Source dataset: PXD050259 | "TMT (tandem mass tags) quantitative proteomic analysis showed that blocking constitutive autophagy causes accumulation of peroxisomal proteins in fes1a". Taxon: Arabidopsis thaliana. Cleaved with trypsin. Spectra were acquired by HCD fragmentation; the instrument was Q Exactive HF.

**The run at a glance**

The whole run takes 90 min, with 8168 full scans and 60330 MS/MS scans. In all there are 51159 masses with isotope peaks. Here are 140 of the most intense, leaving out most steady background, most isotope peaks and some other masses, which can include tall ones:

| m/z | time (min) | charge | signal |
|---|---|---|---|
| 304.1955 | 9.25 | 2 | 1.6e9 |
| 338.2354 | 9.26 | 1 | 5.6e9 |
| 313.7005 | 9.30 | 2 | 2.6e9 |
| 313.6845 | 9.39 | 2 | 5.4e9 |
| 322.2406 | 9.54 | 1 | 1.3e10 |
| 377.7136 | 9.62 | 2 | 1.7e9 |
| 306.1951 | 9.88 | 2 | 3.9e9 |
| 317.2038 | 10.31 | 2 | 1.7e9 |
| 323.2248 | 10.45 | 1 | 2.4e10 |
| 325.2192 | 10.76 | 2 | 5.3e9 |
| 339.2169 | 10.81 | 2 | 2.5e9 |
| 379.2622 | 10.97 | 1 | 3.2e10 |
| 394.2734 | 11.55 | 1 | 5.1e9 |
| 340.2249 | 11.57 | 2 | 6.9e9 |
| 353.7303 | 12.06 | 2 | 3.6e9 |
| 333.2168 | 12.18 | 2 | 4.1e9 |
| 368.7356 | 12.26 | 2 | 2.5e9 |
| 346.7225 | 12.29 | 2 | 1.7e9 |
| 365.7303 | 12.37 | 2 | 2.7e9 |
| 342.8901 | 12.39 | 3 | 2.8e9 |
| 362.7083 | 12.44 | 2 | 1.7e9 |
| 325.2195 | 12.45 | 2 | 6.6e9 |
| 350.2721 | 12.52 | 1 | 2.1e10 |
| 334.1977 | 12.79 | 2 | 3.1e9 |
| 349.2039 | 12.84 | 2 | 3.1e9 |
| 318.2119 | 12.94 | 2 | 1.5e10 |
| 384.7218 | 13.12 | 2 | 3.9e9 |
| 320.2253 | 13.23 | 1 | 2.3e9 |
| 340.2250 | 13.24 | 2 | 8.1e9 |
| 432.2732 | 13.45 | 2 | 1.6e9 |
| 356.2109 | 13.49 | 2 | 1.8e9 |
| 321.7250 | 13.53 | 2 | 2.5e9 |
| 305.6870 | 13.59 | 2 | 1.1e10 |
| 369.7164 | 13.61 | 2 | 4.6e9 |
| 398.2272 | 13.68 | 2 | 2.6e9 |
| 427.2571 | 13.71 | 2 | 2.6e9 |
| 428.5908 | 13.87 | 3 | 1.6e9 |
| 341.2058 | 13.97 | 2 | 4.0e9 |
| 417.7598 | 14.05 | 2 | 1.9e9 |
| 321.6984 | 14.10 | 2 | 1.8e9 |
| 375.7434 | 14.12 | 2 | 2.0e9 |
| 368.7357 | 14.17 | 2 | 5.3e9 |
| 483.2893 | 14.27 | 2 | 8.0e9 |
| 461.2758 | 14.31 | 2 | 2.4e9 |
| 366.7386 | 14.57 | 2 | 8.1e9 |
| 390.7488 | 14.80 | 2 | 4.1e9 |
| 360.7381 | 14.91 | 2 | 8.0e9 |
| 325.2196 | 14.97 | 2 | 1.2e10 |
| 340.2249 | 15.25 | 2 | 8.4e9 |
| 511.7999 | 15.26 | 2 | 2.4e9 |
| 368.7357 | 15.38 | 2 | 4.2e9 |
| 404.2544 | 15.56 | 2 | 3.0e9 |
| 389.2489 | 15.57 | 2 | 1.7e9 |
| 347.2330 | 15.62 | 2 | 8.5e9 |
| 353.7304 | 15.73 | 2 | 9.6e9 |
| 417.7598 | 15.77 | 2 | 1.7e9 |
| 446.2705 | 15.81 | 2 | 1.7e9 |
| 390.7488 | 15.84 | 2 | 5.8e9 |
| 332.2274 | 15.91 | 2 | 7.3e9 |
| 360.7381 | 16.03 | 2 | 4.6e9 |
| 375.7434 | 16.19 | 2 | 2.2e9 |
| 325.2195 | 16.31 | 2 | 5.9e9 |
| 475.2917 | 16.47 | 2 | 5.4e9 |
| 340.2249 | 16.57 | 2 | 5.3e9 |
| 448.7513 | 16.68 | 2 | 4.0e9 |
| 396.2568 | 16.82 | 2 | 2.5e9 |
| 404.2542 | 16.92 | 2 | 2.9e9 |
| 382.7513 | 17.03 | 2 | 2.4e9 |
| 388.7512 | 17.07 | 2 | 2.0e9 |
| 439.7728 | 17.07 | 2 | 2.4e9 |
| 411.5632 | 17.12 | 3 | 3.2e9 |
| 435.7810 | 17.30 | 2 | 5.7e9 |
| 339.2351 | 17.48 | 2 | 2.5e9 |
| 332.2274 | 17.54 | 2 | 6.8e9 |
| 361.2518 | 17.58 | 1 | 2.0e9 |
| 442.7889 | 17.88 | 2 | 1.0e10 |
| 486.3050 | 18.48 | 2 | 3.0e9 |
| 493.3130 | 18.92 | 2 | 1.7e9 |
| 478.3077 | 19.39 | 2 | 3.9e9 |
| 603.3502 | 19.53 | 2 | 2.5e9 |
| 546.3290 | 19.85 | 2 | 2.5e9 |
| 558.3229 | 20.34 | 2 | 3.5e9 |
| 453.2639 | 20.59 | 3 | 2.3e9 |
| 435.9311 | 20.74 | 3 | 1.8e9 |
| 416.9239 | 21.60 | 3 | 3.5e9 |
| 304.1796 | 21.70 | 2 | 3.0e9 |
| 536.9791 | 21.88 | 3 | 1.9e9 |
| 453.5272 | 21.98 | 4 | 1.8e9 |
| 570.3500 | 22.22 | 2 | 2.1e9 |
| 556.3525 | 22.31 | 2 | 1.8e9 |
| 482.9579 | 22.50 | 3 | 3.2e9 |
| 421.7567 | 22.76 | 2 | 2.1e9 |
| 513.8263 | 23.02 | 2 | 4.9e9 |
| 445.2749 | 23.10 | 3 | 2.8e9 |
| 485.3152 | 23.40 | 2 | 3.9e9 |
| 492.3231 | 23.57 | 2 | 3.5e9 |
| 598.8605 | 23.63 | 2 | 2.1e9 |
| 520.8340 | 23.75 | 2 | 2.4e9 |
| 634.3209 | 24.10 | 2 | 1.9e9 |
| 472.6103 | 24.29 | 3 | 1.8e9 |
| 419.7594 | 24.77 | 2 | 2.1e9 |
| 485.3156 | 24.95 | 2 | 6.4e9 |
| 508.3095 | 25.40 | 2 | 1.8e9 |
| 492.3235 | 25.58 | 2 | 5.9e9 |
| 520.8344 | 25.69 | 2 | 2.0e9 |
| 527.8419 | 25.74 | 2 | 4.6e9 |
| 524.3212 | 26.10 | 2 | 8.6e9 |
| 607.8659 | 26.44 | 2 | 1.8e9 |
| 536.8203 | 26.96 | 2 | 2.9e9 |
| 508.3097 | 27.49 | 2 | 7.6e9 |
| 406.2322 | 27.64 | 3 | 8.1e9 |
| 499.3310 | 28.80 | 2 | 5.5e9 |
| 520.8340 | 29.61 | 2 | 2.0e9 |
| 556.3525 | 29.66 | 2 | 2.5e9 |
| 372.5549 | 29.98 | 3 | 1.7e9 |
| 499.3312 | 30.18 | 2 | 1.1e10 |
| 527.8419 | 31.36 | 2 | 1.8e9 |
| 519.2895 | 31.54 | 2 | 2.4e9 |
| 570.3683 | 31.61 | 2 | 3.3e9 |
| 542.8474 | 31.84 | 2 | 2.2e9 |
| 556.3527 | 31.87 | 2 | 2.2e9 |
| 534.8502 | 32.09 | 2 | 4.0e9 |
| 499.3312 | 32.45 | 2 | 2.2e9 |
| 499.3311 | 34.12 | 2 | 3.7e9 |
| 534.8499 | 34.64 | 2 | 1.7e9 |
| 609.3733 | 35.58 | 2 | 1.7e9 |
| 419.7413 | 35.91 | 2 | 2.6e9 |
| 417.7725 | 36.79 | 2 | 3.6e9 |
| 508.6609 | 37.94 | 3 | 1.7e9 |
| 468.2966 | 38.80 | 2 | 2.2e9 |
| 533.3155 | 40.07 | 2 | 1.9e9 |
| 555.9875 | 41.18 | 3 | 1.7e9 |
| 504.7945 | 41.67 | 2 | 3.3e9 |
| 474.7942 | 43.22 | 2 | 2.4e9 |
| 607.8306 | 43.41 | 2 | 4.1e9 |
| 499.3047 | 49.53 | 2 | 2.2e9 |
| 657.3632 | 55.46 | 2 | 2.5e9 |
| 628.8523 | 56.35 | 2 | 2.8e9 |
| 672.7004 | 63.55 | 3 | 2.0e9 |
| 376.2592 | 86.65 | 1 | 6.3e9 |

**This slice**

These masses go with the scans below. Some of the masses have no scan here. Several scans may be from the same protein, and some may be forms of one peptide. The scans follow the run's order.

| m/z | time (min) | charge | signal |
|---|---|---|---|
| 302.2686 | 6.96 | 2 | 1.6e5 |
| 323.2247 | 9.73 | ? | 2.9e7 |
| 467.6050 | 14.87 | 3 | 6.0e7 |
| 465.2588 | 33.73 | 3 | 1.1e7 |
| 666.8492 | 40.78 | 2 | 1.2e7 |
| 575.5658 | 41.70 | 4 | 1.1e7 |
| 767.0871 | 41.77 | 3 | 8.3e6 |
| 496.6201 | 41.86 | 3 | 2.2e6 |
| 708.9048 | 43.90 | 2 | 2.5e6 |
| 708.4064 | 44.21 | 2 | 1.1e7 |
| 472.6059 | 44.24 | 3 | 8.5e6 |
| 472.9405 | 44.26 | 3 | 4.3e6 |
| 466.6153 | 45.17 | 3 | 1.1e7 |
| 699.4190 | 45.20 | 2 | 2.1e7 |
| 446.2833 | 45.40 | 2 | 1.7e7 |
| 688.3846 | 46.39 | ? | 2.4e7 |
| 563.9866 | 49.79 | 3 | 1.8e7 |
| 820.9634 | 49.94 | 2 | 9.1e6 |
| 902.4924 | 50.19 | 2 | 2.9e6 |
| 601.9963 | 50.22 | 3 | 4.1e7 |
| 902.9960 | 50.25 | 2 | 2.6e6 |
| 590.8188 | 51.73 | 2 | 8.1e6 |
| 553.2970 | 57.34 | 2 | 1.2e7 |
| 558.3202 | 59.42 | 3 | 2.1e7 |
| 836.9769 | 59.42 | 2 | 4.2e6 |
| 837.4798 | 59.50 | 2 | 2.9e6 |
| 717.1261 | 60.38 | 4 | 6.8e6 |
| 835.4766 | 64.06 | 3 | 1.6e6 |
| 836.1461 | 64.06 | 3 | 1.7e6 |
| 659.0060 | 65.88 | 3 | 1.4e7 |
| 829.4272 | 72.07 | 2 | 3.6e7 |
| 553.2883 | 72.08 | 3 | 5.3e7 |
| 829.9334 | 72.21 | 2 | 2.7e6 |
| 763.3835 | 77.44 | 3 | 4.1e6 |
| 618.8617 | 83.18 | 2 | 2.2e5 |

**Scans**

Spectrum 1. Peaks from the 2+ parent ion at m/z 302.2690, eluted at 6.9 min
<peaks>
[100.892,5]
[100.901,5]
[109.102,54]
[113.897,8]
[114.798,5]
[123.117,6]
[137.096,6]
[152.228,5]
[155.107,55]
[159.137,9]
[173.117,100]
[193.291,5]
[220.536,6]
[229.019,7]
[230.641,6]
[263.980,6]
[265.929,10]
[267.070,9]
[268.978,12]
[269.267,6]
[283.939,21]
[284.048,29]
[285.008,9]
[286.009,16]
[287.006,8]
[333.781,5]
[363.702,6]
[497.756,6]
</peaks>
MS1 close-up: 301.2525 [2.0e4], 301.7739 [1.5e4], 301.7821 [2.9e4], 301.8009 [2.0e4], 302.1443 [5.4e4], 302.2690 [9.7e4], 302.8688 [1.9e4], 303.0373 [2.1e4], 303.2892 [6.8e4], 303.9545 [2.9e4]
Fragment assignments: nothing assigned
Matches: unknown

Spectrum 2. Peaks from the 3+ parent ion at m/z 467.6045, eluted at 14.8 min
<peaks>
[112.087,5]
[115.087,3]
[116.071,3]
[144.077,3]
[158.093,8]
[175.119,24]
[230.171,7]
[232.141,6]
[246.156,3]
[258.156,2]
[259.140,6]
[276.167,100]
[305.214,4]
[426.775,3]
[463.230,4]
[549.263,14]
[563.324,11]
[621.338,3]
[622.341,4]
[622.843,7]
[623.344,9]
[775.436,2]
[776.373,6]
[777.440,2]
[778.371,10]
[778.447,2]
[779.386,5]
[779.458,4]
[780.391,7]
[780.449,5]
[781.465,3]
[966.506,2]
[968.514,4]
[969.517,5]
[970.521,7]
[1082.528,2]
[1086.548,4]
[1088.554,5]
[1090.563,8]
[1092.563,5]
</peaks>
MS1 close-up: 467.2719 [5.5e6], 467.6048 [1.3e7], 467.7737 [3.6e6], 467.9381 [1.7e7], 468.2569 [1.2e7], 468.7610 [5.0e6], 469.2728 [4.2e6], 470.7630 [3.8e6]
Fragment assignments:
112.087 R-NH3 immonium
158.093 y1-NH3
175.119 y1
258.156 y2-H2O
259.140 y2-NH3
276.167 y2
305.214 intact tag
426.775 b2^2
549.263 y5
563.324 b5^2
Matches:
* (+304.21)-K(+304.21)DTGDTR: 0.95

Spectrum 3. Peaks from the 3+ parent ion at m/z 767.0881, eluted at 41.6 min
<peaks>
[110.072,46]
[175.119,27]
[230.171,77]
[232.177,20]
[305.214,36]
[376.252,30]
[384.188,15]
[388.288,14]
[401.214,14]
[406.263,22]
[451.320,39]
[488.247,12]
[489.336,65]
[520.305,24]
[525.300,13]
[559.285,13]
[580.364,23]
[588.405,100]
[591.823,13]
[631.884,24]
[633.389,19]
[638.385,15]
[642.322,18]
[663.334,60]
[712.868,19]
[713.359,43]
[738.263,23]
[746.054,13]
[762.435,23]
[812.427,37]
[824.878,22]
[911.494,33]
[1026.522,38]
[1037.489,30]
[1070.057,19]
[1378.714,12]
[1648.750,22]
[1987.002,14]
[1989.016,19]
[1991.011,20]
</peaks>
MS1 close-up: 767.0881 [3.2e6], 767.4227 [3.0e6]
Fragment assignments:
305.214 intact tag
406.263 b1
451.320 y1
520.305 b2
580.364 y2
631.884 y5^2
633.389 b3
762.435 b4
1037.489 b6
Matches:
* (+304.21)-TNLEC(+57.02)DSYK(+304.21)EK(+304.21): 0.99
Probably co-isolated: (+304.21)-ALVPGC(+57.02)GGGHDVVAM(+15.99)ASPER (3+), giving y1 175.119, y3 401.214, y4 488.247, b2 489.336, y5 559.285, b3 588.405

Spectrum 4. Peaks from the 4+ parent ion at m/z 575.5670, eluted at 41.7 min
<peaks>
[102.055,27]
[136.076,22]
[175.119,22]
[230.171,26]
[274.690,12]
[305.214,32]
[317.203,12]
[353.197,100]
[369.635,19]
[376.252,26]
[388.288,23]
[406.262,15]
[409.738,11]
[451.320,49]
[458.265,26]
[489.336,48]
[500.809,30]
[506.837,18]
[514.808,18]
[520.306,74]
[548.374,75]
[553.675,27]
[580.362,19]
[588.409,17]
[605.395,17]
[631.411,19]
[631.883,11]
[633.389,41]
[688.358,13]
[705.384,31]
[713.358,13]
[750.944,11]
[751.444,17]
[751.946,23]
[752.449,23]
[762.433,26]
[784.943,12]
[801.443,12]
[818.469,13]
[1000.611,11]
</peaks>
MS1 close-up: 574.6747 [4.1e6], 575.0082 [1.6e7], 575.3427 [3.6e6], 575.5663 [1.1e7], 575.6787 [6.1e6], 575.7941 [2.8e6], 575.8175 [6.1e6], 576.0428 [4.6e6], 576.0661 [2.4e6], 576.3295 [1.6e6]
The same neutral mass as scan 3, at another charge and at about the same time. The peaks in common include scan 3's b1, b2, b3, b4, y1, y2 and y5^2.
Fragment assignments:
102.055 E immonium
136.076 Y immonium
305.214 intact tag
406.262 b1
451.320 y1
506.837 y3^2
520.306 b2
580.362 y2
605.395 a3
631.883 y5^2
633.389 b3
762.433 b4
Matches:
* (+304.21)-TNLEC(+57.02)DSYK(+304.21)EK(+304.21): 0.99

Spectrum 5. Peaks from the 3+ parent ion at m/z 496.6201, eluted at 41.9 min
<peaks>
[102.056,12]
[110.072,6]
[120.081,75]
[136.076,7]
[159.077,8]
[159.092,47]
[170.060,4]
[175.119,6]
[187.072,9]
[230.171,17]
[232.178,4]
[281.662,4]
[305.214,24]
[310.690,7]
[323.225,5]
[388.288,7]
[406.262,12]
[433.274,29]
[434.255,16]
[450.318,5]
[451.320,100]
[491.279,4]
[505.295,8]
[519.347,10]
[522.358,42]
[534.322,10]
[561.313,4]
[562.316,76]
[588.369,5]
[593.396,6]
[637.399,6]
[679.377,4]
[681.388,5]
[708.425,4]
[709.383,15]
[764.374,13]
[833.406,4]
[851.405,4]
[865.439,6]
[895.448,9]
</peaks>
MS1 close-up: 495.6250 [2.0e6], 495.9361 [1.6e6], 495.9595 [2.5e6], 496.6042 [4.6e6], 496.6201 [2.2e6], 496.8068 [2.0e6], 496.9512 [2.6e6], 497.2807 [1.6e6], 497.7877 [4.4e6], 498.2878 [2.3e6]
Fragment assignments:
102.056 E immonium
120.081 F immonium
159.077 int. AD-CO
187.072 int. AD
305.214 intact tag
433.274 b1
451.320 y1
522.358 y2
534.322 a2
562.316 b2
593.396 y3
681.388 a3
708.425 y4
709.383 b3
895.448 b5
Matches:
* (+304.21)-QEFADAAK(+304.21): 0.90

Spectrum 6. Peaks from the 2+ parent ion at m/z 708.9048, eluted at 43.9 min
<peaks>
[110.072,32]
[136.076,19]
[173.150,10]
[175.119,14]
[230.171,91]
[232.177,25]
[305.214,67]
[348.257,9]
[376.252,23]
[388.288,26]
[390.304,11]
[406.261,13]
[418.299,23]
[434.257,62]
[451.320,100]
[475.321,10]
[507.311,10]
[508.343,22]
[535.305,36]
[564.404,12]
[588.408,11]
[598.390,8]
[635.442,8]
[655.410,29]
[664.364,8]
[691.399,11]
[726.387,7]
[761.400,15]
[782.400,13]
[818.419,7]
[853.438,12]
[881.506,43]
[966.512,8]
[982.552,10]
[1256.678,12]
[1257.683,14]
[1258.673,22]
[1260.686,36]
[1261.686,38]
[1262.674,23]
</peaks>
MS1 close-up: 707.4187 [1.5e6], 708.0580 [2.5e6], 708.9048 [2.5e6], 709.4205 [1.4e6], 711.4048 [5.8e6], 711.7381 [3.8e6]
Fragment assignments:
305.214 intact tag
406.261 a1
434.257 b1
451.320 y1
507.311 a2
535.305 b2
598.390 y2
655.410 y3
761.400 b4
818.419 b5
881.506 y5
982.552 y6
Matches:
* (+304.21)-ETPEGFK(+304.21) picked at isotope +1: 0.98

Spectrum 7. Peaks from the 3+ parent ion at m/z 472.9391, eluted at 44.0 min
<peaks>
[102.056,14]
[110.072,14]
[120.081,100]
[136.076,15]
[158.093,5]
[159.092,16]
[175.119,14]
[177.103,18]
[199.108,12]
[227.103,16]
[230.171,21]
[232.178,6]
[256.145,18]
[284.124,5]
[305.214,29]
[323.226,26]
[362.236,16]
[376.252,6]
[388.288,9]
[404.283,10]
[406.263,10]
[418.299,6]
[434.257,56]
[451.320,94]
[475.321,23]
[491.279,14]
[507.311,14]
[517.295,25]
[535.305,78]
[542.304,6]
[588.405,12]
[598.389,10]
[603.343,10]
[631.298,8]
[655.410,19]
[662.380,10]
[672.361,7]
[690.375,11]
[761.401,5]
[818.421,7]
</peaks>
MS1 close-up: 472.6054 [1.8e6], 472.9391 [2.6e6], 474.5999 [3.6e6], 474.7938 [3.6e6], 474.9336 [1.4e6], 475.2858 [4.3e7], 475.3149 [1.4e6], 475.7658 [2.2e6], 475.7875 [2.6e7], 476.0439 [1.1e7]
Fragment assignments:
102.056 E immonium
120.081 F immonium
199.108 int. TP
227.103 int. PE
284.124 int. PEG
305.214 intact tag
406.263 a1
434.257 b1
451.320 y1
507.311 a2
517.295 b2-H2O
535.305 b2
598.389 y2
655.410 y3
761.401 b4
818.421 b5
Matches:
* (+304.21)-ETPEGFK(+304.21) picked at isotope +1: 0.99

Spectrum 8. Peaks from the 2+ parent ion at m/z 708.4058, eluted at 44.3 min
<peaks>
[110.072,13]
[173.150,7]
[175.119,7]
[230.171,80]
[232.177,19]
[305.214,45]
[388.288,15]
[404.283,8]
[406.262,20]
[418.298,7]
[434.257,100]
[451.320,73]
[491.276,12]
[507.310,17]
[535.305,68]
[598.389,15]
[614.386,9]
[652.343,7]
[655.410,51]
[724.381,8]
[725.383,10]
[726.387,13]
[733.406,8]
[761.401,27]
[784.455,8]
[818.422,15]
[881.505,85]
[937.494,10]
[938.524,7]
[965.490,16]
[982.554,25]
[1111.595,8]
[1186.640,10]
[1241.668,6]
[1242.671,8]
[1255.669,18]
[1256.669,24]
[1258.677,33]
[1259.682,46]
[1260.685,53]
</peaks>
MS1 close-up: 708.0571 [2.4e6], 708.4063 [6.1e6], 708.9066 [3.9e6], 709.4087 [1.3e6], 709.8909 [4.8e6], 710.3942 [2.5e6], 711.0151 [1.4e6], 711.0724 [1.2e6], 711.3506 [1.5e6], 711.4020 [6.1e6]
Fragment assignments:
305.214 intact tag
406.262 a1
434.257 b1
451.320 y1
507.310 a2
535.305 b2
598.389 y2
655.410 y3
733.406 a4
761.401 b4
784.455 y4
818.422 b5
881.505 y5
937.494 a6
965.490 b6
982.554 y6
Matches:
* (+304.21)-ETPEGFK(+304.21): 0.99

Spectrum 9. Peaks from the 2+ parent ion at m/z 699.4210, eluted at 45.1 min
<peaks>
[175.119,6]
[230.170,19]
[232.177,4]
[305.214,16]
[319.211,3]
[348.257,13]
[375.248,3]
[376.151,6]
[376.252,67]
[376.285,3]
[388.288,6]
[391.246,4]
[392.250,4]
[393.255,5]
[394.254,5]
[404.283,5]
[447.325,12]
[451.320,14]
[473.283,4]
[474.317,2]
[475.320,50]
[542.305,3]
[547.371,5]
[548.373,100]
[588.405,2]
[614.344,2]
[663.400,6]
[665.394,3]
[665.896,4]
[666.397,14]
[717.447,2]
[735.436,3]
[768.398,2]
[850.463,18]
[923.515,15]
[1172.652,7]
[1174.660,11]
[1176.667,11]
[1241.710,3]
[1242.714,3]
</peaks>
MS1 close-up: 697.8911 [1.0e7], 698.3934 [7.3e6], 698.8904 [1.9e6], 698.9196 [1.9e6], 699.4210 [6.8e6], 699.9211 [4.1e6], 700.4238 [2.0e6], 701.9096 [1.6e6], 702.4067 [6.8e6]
Fragment assignments:
305.214 intact tag
348.257 a1
376.151 int. PYD
376.252 b1
447.325 a2
451.320 y1
475.320 b2
548.373 y2
663.400 y3
735.436 b4
850.463 b5
923.515 y5
Matches:
* (+304.21)-AVPYDPK(+304.21): 0.98

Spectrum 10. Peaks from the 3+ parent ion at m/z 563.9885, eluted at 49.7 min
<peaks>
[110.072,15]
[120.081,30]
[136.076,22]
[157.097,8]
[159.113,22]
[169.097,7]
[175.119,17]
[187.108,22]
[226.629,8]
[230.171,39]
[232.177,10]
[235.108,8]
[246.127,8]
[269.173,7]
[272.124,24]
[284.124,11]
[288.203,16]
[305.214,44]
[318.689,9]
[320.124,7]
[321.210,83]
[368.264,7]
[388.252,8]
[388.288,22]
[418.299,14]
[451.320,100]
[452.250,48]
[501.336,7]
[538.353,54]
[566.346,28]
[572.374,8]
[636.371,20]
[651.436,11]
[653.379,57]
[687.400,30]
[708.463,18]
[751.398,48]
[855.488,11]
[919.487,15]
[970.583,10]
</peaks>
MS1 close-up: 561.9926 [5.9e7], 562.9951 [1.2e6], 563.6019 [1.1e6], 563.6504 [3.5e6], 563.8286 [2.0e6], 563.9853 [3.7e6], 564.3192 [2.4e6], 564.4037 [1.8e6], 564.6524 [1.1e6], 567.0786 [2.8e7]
Fragment assignments:
305.214 intact tag
451.320 y1
452.250 b1
501.336 b2-CH4SO
566.346 y2
572.374 b3-CH4SO
636.371 b3
653.379 y3
687.400 b4-CH4SO
751.398 b4
919.487 b6-H2O
Matches:
* (+304.21)-M(+15.99)IADVSVSDK(+304.21) picked at isotope +1: 0.99

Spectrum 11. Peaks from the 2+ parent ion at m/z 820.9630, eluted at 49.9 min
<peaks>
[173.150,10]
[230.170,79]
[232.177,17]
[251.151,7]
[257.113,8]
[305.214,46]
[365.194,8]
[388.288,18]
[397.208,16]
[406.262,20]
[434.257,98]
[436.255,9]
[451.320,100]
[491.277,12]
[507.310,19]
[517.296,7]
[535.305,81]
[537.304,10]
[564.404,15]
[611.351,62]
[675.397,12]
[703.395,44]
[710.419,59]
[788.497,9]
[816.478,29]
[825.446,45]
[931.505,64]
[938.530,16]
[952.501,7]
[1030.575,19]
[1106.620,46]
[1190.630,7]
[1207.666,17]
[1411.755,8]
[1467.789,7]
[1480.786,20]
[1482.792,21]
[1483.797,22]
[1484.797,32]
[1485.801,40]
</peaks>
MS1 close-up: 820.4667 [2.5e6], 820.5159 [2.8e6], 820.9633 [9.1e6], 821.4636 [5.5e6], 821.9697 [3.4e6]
Fragment assignments:
305.214 intact tag
397.208 int. PAID
406.262 a1
434.257 b1
451.320 y1
507.310 a2
517.296 b2-H2O
535.305 b2
611.351 y2
675.397 a4
703.395 b4
710.419 y3
816.478 b5
825.446 y4
931.505 b6
938.530 y5
1030.575 b7
1106.620 y7
1207.666 y8
Matches:
* (+304.21)-ETPAIDVC(+57.02)K(+304.21): 0.99

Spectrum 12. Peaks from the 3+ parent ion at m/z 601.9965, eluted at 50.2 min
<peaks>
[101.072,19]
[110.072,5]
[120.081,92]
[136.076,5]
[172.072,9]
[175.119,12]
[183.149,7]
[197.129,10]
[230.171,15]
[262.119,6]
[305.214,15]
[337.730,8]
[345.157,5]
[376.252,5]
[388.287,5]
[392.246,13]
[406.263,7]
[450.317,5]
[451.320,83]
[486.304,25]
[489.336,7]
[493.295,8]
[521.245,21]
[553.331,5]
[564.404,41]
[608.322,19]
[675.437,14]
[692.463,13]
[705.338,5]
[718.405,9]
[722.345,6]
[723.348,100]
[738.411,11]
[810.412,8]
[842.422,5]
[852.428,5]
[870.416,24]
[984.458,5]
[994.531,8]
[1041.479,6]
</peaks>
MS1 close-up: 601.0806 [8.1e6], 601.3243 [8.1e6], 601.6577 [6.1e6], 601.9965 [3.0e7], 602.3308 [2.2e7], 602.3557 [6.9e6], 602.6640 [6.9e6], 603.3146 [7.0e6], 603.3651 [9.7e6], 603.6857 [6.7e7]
Fragment assignments:
101.072 Q immonium
120.081 F immonium
172.072 int. NG
262.119 int. FN
305.214 intact tag
392.246 b1
451.320 y1
493.295 b2
564.404 y2
608.322 b3
675.437 y3-NH3
692.463 y3
705.338 b4-H2O
723.348 b4
842.422 a5
870.416 b5
984.458 b6
1041.479 b7
Matches:
* (+304.21)-STDDFNGAQLK(+304.21): 0.99

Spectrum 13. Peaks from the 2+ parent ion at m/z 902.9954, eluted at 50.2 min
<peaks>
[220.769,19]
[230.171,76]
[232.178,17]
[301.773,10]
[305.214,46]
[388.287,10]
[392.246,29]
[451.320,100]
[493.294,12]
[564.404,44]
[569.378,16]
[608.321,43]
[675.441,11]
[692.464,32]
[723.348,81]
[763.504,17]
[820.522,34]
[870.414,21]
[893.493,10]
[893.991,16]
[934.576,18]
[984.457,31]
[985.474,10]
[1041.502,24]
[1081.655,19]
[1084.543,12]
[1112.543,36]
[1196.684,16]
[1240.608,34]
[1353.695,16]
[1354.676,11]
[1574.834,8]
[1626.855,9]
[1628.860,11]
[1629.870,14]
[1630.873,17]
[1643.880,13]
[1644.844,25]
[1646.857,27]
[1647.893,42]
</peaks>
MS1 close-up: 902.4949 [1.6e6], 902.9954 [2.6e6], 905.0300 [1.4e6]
Fragment assignments:
305.214 intact tag
392.246 b1
451.320 y1
493.294 b2
564.404 y2
608.321 b3
675.441 y3-NH3
692.464 y3
723.348 b4
763.504 y4
820.522 y5
870.414 b5
893.493 prec-H2O^2
893.991 prec-H2O^2 13C
984.457 b6
Matches:
* (+304.21)-STDDFNGAQLK(+304.21) picked at isotope +1: 0.99

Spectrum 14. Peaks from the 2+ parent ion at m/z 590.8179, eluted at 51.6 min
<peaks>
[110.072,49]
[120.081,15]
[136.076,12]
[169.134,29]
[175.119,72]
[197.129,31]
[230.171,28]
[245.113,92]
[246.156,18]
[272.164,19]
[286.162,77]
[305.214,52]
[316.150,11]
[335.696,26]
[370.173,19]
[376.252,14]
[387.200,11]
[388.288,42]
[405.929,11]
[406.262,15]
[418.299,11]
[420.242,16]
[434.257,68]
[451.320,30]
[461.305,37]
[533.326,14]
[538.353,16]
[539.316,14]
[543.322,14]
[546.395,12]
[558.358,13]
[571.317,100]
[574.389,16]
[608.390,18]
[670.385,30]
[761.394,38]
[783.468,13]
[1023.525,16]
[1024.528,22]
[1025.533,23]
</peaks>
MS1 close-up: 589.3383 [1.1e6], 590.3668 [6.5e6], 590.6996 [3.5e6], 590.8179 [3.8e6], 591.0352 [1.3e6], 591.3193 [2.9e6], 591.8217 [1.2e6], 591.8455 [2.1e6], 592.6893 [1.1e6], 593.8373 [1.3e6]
Fragment assignments:
120.081 F immonium
175.119 y1
305.214 intact tag
370.173 y3-NH3
387.200 y3
420.242 b1
533.326 b2
761.394 y6
Matches:
* (+304.21)-DLFNPDR: 0.95

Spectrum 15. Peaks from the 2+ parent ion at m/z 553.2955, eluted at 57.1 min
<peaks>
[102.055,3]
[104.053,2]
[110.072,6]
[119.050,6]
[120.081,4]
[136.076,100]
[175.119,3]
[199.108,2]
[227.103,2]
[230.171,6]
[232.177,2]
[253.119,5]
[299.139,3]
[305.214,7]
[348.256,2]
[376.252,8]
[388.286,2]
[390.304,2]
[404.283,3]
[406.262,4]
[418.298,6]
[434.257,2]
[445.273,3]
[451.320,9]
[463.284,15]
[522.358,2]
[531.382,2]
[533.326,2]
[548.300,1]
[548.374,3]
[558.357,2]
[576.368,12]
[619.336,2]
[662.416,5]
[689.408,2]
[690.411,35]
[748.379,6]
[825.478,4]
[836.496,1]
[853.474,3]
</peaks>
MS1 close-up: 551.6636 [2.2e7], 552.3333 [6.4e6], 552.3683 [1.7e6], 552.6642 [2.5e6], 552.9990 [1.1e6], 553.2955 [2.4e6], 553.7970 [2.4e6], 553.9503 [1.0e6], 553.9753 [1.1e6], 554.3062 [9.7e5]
Fragment assignments:
136.076 Y immonium
253.119 y2
305.214 intact tag
348.256 a1
376.252 b1
445.273 b2-H2O
463.284 b2
548.374 a3
558.357 b3-H2O
576.368 b3
662.416 a4
690.411 b4
825.478 a5
853.474 b5
Matches:
* (+304.21)-ASLNYYA: 0.60

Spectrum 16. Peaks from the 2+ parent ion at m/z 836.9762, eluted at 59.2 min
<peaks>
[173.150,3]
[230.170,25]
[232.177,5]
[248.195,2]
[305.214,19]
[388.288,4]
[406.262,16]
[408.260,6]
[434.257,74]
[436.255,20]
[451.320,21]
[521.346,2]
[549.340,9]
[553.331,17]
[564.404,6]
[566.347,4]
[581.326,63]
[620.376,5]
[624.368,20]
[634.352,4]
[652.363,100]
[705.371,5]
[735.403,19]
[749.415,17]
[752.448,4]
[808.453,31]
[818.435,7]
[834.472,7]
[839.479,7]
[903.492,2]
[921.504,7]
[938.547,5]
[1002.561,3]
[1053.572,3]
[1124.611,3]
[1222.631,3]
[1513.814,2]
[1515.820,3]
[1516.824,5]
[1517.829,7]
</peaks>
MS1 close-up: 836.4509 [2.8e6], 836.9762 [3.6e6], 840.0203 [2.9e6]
Fragment assignments:
305.214 intact tag
408.260 a1
436.255 b1
451.320 y1
521.346 a2
549.340 b2
566.347 y2
620.376 b3
735.403 b4
752.448 y4
834.472 b5
839.479 y5
903.492 b6-H2O
921.504 b6
938.547 y6
1002.561 b7-H2O
1053.572 y7
1124.611 y8
1222.631 b9
Matches:
* (+304.21)-MIADVSVSDK(+304.21): 0.99

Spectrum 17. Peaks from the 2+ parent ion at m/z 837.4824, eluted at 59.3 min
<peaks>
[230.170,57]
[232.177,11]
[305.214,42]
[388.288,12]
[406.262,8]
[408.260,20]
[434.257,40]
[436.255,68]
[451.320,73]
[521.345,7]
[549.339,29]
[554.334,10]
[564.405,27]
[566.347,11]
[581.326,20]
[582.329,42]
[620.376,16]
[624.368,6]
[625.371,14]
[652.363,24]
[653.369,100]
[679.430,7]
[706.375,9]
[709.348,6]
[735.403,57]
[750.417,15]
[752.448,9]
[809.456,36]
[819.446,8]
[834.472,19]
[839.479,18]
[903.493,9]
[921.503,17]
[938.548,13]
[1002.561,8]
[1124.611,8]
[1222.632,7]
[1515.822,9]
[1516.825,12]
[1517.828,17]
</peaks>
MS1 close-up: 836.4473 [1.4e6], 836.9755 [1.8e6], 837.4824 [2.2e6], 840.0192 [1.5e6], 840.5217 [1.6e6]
Fragment assignments:
305.214 intact tag
408.260 a1
436.255 b1
451.320 y1
521.345 a2
549.339 b2
566.347 y2
620.376 b3
735.403 b4
752.448 y4
834.472 b5
839.479 y5
903.493 b6-H2O
921.503 b6
938.548 y6
1002.561 b7-H2O
1124.611 y8
1222.632 b9
Matches:
* (+304.21)-MIADVSVSDK(+304.21) picked at isotope +1: 0.99

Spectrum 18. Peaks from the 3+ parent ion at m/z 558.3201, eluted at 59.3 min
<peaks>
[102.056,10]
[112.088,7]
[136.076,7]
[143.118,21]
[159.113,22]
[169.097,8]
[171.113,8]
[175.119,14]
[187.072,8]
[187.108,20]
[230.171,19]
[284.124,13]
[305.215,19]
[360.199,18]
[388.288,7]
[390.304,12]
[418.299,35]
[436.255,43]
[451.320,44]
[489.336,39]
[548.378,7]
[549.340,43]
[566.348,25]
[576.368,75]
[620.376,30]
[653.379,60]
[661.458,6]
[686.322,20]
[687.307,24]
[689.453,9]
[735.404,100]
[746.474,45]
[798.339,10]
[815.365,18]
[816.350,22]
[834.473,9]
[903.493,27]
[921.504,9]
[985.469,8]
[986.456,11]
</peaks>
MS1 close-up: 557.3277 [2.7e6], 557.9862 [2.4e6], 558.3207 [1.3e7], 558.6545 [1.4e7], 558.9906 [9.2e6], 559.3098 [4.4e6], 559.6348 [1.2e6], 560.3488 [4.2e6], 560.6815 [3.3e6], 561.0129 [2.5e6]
The same neutral mass as scan 16, in a different charge state and at about the same time. The peaks in common include that scan's b1, b2, b3, b4, b5, b6, y1 and y2.
Fragment assignments:
159.113 int. VS-CO
169.097 int. VS-H2O
187.072 int. AD
187.108 int. VS
305.215 intact tag
436.255 b1
451.320 y1
549.340 b2
566.348 y2
620.376 b3
653.379 y3
735.404 b4
834.473 b5
903.493 b6-H2O
921.504 b6
Matches:
* (+304.21)-MIADVSVSDK(+304.21): 0.99

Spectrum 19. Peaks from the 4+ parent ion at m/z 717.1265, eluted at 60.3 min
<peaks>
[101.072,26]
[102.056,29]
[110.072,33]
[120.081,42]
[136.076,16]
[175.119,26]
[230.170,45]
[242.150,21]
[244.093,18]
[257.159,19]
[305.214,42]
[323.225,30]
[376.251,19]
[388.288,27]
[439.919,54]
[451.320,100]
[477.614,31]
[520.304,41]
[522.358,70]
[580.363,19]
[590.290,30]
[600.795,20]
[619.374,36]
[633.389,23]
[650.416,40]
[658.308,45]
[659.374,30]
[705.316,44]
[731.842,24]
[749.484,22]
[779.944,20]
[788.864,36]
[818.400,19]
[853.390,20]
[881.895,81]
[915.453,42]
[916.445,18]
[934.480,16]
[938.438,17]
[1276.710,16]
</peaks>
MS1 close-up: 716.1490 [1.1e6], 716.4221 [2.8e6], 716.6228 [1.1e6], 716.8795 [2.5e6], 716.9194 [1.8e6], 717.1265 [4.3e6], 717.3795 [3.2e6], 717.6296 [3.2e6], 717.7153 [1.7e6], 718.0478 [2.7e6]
Fragment assignments:
101.072 Q immonium
102.056 E immonium
110.072 H immonium
120.081 F immonium
242.150 int. IQ
244.093 int. NE
305.214 intact tag
451.320 y1
522.358 y2
600.795 b8^2
633.389 y3-NH3
650.416 y3
658.308 b9^2
731.842 b10^2
749.484 y4
788.864 b11^2
853.390 b12^2
881.895 b13^2
934.480 b6
938.438 b14^2
Matches:
* (+304.21)-DATEVNHEDFNEGIIQVQAK(+304.21): 0.99

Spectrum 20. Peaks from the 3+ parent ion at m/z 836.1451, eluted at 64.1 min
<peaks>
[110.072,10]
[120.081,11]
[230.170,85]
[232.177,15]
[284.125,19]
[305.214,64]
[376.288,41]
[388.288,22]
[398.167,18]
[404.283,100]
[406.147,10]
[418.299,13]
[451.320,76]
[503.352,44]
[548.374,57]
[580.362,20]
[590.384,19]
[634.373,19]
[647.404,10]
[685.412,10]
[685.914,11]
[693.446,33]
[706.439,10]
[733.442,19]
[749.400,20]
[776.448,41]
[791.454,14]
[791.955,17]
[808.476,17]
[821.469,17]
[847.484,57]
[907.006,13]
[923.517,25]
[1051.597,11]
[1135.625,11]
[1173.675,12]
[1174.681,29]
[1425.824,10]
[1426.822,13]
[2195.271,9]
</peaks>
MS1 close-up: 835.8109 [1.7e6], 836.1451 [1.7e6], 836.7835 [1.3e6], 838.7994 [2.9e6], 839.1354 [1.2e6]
Fragment assignments:
120.081 F immonium
305.214 intact tag
376.288 a1
404.283 b1
451.320 y1
503.352 b2
580.362 y2
590.384 b3
647.404 b4
685.412 y6^2
685.914 y6^2 13C
693.446 y3
776.448 b5
791.454 y8^2
791.955 y8^2 13C
808.476 y4
923.517 b6
Matches:
* (+304.21)-VVSGEFPDEK(+304.21)DLEK(+304.21) picked at isotope +2: 0.99

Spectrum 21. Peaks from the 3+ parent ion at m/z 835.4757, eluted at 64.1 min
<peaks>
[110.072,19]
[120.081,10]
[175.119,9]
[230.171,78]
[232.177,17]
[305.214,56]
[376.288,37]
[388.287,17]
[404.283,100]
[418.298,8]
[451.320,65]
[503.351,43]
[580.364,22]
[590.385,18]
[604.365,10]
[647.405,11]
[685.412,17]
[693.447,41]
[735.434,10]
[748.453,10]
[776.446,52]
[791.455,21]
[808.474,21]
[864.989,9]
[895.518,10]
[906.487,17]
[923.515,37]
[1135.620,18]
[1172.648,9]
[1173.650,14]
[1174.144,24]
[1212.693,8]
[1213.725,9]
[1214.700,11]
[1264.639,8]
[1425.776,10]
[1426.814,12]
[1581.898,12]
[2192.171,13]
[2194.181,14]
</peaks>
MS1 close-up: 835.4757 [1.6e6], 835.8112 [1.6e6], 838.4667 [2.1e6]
Fragment assignments:
120.081 F immonium
305.214 intact tag
376.288 a1
404.283 b1
451.320 y1
503.351 b2
580.364 y2
590.385 b3
647.405 b4
685.412 y6^2
693.447 y3
748.453 a5
776.446 b5
791.455 y8^2
808.474 y4
864.989 y9^2
895.518 a6
906.487 b11^2
923.515 b6
1264.639 b9
1581.898 y8
Matches:
* (+304.21)-VVSGEFPDEK(+304.21)DLEK(+304.21): 0.99

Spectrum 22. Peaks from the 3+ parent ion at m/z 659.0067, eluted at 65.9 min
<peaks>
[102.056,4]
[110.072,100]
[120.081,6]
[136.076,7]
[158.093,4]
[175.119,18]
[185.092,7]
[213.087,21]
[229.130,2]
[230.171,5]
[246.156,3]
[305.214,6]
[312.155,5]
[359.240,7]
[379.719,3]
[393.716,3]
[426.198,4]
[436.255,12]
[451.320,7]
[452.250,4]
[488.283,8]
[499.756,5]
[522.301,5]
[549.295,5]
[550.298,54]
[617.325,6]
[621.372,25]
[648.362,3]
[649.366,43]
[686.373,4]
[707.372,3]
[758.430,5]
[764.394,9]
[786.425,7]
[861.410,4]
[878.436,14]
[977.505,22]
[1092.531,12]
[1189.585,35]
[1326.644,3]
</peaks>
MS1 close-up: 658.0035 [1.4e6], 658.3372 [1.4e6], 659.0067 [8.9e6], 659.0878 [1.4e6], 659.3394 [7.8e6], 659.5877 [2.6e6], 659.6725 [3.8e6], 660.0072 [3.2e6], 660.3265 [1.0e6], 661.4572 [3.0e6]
Fragment assignments:
102.056 E immonium
110.072 H immonium
120.081 F immonium
158.093 y1-NH3
175.119 y1
185.092 int. PD-CO
213.087 int. PD
229.130 y2-NH3
246.156 y2
305.214 intact tag
312.155 int. PDV
359.240 y3
393.716 b4^2
426.198 int. PDVN
436.255 b1
488.283 y4
499.756 b6^2
522.301 a2
549.295 b7^2
550.298 b2
617.325 y5
621.372 a3
649.366 b3
758.430 a4
764.394 y6
786.425 b4
861.410 y7-NH3
878.436 y7
977.505 y8
1092.531 y9
1189.585 y10
1326.644 y11
Matches:
* (+304.21)-MNVHPDVNFEELAR: 0.99

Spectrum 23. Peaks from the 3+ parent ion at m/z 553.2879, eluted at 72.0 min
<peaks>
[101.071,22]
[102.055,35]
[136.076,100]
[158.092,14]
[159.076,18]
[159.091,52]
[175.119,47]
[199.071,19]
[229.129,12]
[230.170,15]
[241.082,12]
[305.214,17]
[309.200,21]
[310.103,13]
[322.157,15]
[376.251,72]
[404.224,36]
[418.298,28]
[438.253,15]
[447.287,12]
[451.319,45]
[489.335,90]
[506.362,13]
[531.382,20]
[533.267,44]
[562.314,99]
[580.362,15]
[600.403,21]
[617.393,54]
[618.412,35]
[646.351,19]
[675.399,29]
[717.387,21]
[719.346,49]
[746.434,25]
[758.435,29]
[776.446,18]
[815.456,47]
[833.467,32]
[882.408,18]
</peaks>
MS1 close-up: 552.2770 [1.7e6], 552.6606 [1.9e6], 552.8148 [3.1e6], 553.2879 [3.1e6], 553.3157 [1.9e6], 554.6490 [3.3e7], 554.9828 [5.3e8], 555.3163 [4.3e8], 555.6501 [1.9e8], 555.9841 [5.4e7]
Fragment assignments:
102.055 E immonium
136.076 Y immonium
158.092 y1-NH3
159.076 int. SA
159.091 W immonium
175.119 y1
229.129 y2-NH3
305.214 intact tag
376.251 b1
404.224 y4
447.287 b2
533.267 y5
562.314 b3
675.399 b4
719.346 y6
758.435 b5-H2O
776.446 b5
882.408 y7
Matches:
* (+304.21)-AADLTYWESAAR: 0.99

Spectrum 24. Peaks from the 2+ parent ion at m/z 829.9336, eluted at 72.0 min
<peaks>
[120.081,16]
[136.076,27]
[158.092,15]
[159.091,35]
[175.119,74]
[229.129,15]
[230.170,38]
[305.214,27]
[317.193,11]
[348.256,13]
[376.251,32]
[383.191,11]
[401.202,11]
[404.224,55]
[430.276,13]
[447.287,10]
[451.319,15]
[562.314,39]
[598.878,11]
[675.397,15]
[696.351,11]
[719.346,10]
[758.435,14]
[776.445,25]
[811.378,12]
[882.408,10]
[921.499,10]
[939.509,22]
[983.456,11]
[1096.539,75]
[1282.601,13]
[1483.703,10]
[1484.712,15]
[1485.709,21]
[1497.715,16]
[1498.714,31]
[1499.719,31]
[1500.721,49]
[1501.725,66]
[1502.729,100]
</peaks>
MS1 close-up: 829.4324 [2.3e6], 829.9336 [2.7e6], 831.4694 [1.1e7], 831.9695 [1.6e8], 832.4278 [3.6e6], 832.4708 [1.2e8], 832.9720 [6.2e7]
Fragment assignments:
136.076 Y immonium
158.092 y1-NH3
159.091 W immonium
175.119 y1
229.129 y2-NH3
305.214 intact tag
317.193 y3
348.256 a1
376.251 b1
401.202 int. ADLT
404.224 y4
447.287 b2
562.314 b3
675.397 b4
719.346 y6
758.435 b5-H2O
776.445 b5
882.408 y7
921.499 b6-H2O
939.509 b6
983.456 y8
1096.539 y9
1282.601 y11
Matches:
* (+304.21)-AADLTYWESAAR picked at isotope +1: 0.99

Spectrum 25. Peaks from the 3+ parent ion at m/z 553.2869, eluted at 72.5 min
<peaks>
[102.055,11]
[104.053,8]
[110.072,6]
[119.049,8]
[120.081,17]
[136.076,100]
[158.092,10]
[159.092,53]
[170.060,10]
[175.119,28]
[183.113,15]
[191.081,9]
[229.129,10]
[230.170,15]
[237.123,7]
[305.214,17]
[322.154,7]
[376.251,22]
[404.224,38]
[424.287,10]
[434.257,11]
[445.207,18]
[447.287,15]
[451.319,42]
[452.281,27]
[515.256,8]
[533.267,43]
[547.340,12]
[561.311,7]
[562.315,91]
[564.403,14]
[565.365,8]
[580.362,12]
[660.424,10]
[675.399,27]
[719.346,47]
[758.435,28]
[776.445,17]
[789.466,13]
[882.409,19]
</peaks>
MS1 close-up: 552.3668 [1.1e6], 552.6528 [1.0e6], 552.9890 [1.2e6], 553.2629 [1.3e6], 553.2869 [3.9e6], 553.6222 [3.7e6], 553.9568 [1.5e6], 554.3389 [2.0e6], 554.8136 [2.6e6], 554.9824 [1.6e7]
The same precursor as scan 23. The peaks in common include scan 23's b3, b4, b5, y1, y4, y5, y6 and y7.
Fragment assignments:
102.055 E immonium
136.076 Y immonium
158.092 y1-NH3
159.092 W immonium
175.119 y1
229.129 y2-NH3
305.214 intact tag
376.251 b1
404.224 y4
447.287 b2
515.256 y5-H2O
533.267 y5
562.315 b3
675.399 b4
719.346 y6
758.435 b5-H2O
776.445 b5
882.409 y7
Matches:
* (+304.21)-AADLTYWESAAR: 0.99

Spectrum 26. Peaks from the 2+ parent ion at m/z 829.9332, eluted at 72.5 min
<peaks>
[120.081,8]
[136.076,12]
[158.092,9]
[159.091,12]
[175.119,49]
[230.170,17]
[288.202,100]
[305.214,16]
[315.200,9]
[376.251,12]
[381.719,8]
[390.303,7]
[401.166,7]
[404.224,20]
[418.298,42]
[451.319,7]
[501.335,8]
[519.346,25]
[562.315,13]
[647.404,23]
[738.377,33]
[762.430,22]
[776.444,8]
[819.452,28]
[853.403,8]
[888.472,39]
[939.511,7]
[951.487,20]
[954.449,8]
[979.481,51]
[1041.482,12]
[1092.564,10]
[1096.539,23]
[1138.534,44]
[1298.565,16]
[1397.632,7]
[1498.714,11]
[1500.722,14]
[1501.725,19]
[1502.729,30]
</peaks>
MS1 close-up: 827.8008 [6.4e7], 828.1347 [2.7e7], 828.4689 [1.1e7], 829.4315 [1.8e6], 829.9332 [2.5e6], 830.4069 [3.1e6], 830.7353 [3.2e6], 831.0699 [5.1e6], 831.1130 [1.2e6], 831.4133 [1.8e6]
Fragment assignments:
136.076 Y immonium
158.092 y1-NH3
159.091 W immonium
175.119 y1
305.214 intact tag
376.251 b1
404.224 y4
562.315 b3
776.444 b5
939.511 b6
1096.539 y9
Matches:
* (+304.21)-AADLTYWESAAR picked at isotope +1: 0.99

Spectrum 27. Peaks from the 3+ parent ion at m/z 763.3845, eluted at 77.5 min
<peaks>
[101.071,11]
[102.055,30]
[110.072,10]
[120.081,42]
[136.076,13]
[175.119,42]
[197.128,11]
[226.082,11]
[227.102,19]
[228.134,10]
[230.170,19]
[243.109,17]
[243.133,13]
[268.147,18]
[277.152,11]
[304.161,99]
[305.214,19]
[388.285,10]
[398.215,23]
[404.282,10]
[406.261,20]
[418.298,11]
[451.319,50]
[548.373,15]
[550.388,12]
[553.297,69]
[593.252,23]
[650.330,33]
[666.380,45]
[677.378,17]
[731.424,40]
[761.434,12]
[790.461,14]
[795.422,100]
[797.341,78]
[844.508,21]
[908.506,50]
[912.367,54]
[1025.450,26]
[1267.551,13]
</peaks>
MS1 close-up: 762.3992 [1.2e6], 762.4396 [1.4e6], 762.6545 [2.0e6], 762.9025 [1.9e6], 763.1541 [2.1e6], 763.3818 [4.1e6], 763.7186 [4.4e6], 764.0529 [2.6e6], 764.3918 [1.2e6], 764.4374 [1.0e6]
Fragment assignments:
101.071 Q immonium
102.055 E immonium
120.081 F immonium
175.119 y1
228.134 int. LN
243.109 int. NQ
243.133 int. LE
304.161 y2
305.214 intact tag
406.261 b1
553.297 b2
593.252 y5
666.380 b3
731.424 b4-CH4SO
795.422 b4
797.341 y7
844.508 b5-CH4SO
908.506 b5
912.367 y8
1025.450 y9
1267.551 y11
Matches:
* (+304.21)-TM(+15.99)LELLNQLDGFSSDER: 0.99

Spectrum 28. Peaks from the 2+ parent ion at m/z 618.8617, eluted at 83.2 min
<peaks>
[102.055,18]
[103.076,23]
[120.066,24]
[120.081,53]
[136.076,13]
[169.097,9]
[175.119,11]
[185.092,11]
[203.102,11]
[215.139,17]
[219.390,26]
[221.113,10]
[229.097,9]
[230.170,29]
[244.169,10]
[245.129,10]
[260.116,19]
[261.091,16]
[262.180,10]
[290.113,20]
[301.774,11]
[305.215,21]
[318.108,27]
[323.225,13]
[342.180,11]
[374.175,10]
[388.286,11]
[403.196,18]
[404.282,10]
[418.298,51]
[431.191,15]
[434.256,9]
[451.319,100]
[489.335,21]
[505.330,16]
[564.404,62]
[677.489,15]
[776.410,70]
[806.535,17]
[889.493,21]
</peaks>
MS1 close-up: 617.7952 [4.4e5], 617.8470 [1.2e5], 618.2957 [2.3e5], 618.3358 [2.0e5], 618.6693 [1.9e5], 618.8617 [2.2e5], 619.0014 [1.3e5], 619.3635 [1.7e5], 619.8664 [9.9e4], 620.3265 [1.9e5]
Fragment assignments: nothing assigned
Matches: no confident match

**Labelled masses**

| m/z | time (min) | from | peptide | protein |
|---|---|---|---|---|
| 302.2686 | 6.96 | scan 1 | not assigned | - |
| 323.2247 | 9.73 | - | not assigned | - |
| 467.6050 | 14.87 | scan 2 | (+304.21)-K(+304.21)DTGDTR | UGD4 (or a close relative) |
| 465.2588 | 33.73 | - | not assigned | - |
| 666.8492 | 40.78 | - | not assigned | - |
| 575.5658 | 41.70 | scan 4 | (+304.21)-TNLEC(+57.02)DSYK(+304.21)EK(+304.21) | RPT5A |
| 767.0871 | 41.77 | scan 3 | (+304.21)-TNLEC(+57.02)DSYK(+304.21)EK(+304.21) | RPT5A |
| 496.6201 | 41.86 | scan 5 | (+304.21)-QEFADAAK(+304.21) | GGP1 |
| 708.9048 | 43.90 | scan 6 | (+304.21)-ETPEGFK(+304.21) picked at isotope +1 | UGD4 (or a close relative) |
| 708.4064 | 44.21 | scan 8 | (+304.21)-ETPEGFK(+304.21) | UGD4 (or a close relative) |
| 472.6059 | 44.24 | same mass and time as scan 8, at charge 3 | (+304.21)-ETPEGFK(+304.21) | UGD4 (or a close relative) |
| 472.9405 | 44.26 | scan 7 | (+304.21)-ETPEGFK(+304.21) picked at isotope +1 | UGD4 (or a close relative) |
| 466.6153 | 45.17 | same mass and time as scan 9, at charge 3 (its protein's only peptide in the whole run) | (+304.21)-AVPYDPK(+304.21) | MORF8 (rests on one peptide) |
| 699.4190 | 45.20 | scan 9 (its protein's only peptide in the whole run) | (+304.21)-AVPYDPK(+304.21) | MORF8 (rests on one peptide) |
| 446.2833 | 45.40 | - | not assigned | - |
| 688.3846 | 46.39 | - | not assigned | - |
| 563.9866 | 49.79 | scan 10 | (+304.21)-M(+15.99)IADVSVSDK(+304.21) picked at isotope +1 | UGD4 (or a close relative) |
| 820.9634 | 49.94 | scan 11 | (+304.21)-ETPAIDVC(+57.02)K(+304.21) | UGD4 (or a close relative) |
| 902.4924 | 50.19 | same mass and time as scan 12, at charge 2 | (+304.21)-STDDFNGAQLK(+304.21) | RPT5A (or a close relative) |
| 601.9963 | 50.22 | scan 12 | (+304.21)-STDDFNGAQLK(+304.21) | RPT5A (or a close relative) |
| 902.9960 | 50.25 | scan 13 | (+304.21)-STDDFNGAQLK(+304.21) picked at isotope +1 | RPT5A (or a close relative) |
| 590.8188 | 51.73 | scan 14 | (+304.21)-DLFNPDR | UGD4 (or a close relative) |
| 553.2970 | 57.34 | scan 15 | (+304.21)-ASLNYYA (uncertain) | RPT5A (or a close relative), if the peptide is right |
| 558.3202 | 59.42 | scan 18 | (+304.21)-MIADVSVSDK(+304.21) | UGD4 (or a close relative) |
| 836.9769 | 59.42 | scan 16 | (+304.21)-MIADVSVSDK(+304.21) | UGD4 (or a close relative) |
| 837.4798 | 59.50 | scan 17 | (+304.21)-MIADVSVSDK(+304.21) picked at isotope +1 | UGD4 (or a close relative) |
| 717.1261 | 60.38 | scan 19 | (+304.21)-DATEVNHEDFNEGIIQVQAK(+304.21) | RPT5A (or a close relative) |
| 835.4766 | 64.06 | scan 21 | (+304.21)-VVSGEFPDEK(+304.21)DLEK(+304.21) | GGP1 |
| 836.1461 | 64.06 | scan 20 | (+304.21)-VVSGEFPDEK(+304.21)DLEK(+304.21) picked at isotope +2 | GGP1 |
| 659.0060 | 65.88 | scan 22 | (+304.21)-MNVHPDVNFEELAR | RPT5A |
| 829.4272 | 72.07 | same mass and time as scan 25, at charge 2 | (+304.21)-AADLTYWESAAR | UGD4 (or a close relative) |
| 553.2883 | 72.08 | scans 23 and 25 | (+304.21)-AADLTYWESAAR | UGD4 (or a close relative) |
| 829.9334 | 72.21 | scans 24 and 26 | (+304.21)-AADLTYWESAAR picked at isotope +1 | UGD4 (or a close relative) |
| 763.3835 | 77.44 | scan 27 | (+304.21)-TM(+15.99)LELLNQLDGFSSDER | RPT5A |
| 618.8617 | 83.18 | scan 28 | not assigned | - |

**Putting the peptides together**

- Scans 2, 6, 7, 8, 10, 11, 14, 16, 17, 18, 23, 24, 25 and 26: 6 peptides of UDP-glucose 6-dehydrogenase 4 (UGD4, Q9FM01). These scans cover residues 100-121, 167-173, 180-186 and 336-351 of its 480 residues. Each could also come from a close relative.
- Scans 3, 4, 12, 13, 19, 22 and 27: 5 peptides of 26S proteasome regulatory subunit 6A homolog A (RPT5A, Q9SEI2). These scans cover residues 46-56, 294-310, 358-382 and 396-415 of its 424 residues. 2 of the peptides could also come from a close relative. Scan 15 may belong here too.
- Scans 5, 20 and 21: 2 peptides of Gamma-glutamyl peptidase 1 (GGP1, Q9M0A7). These scans cover residues 46-59 and 215-222 of its 250 residues.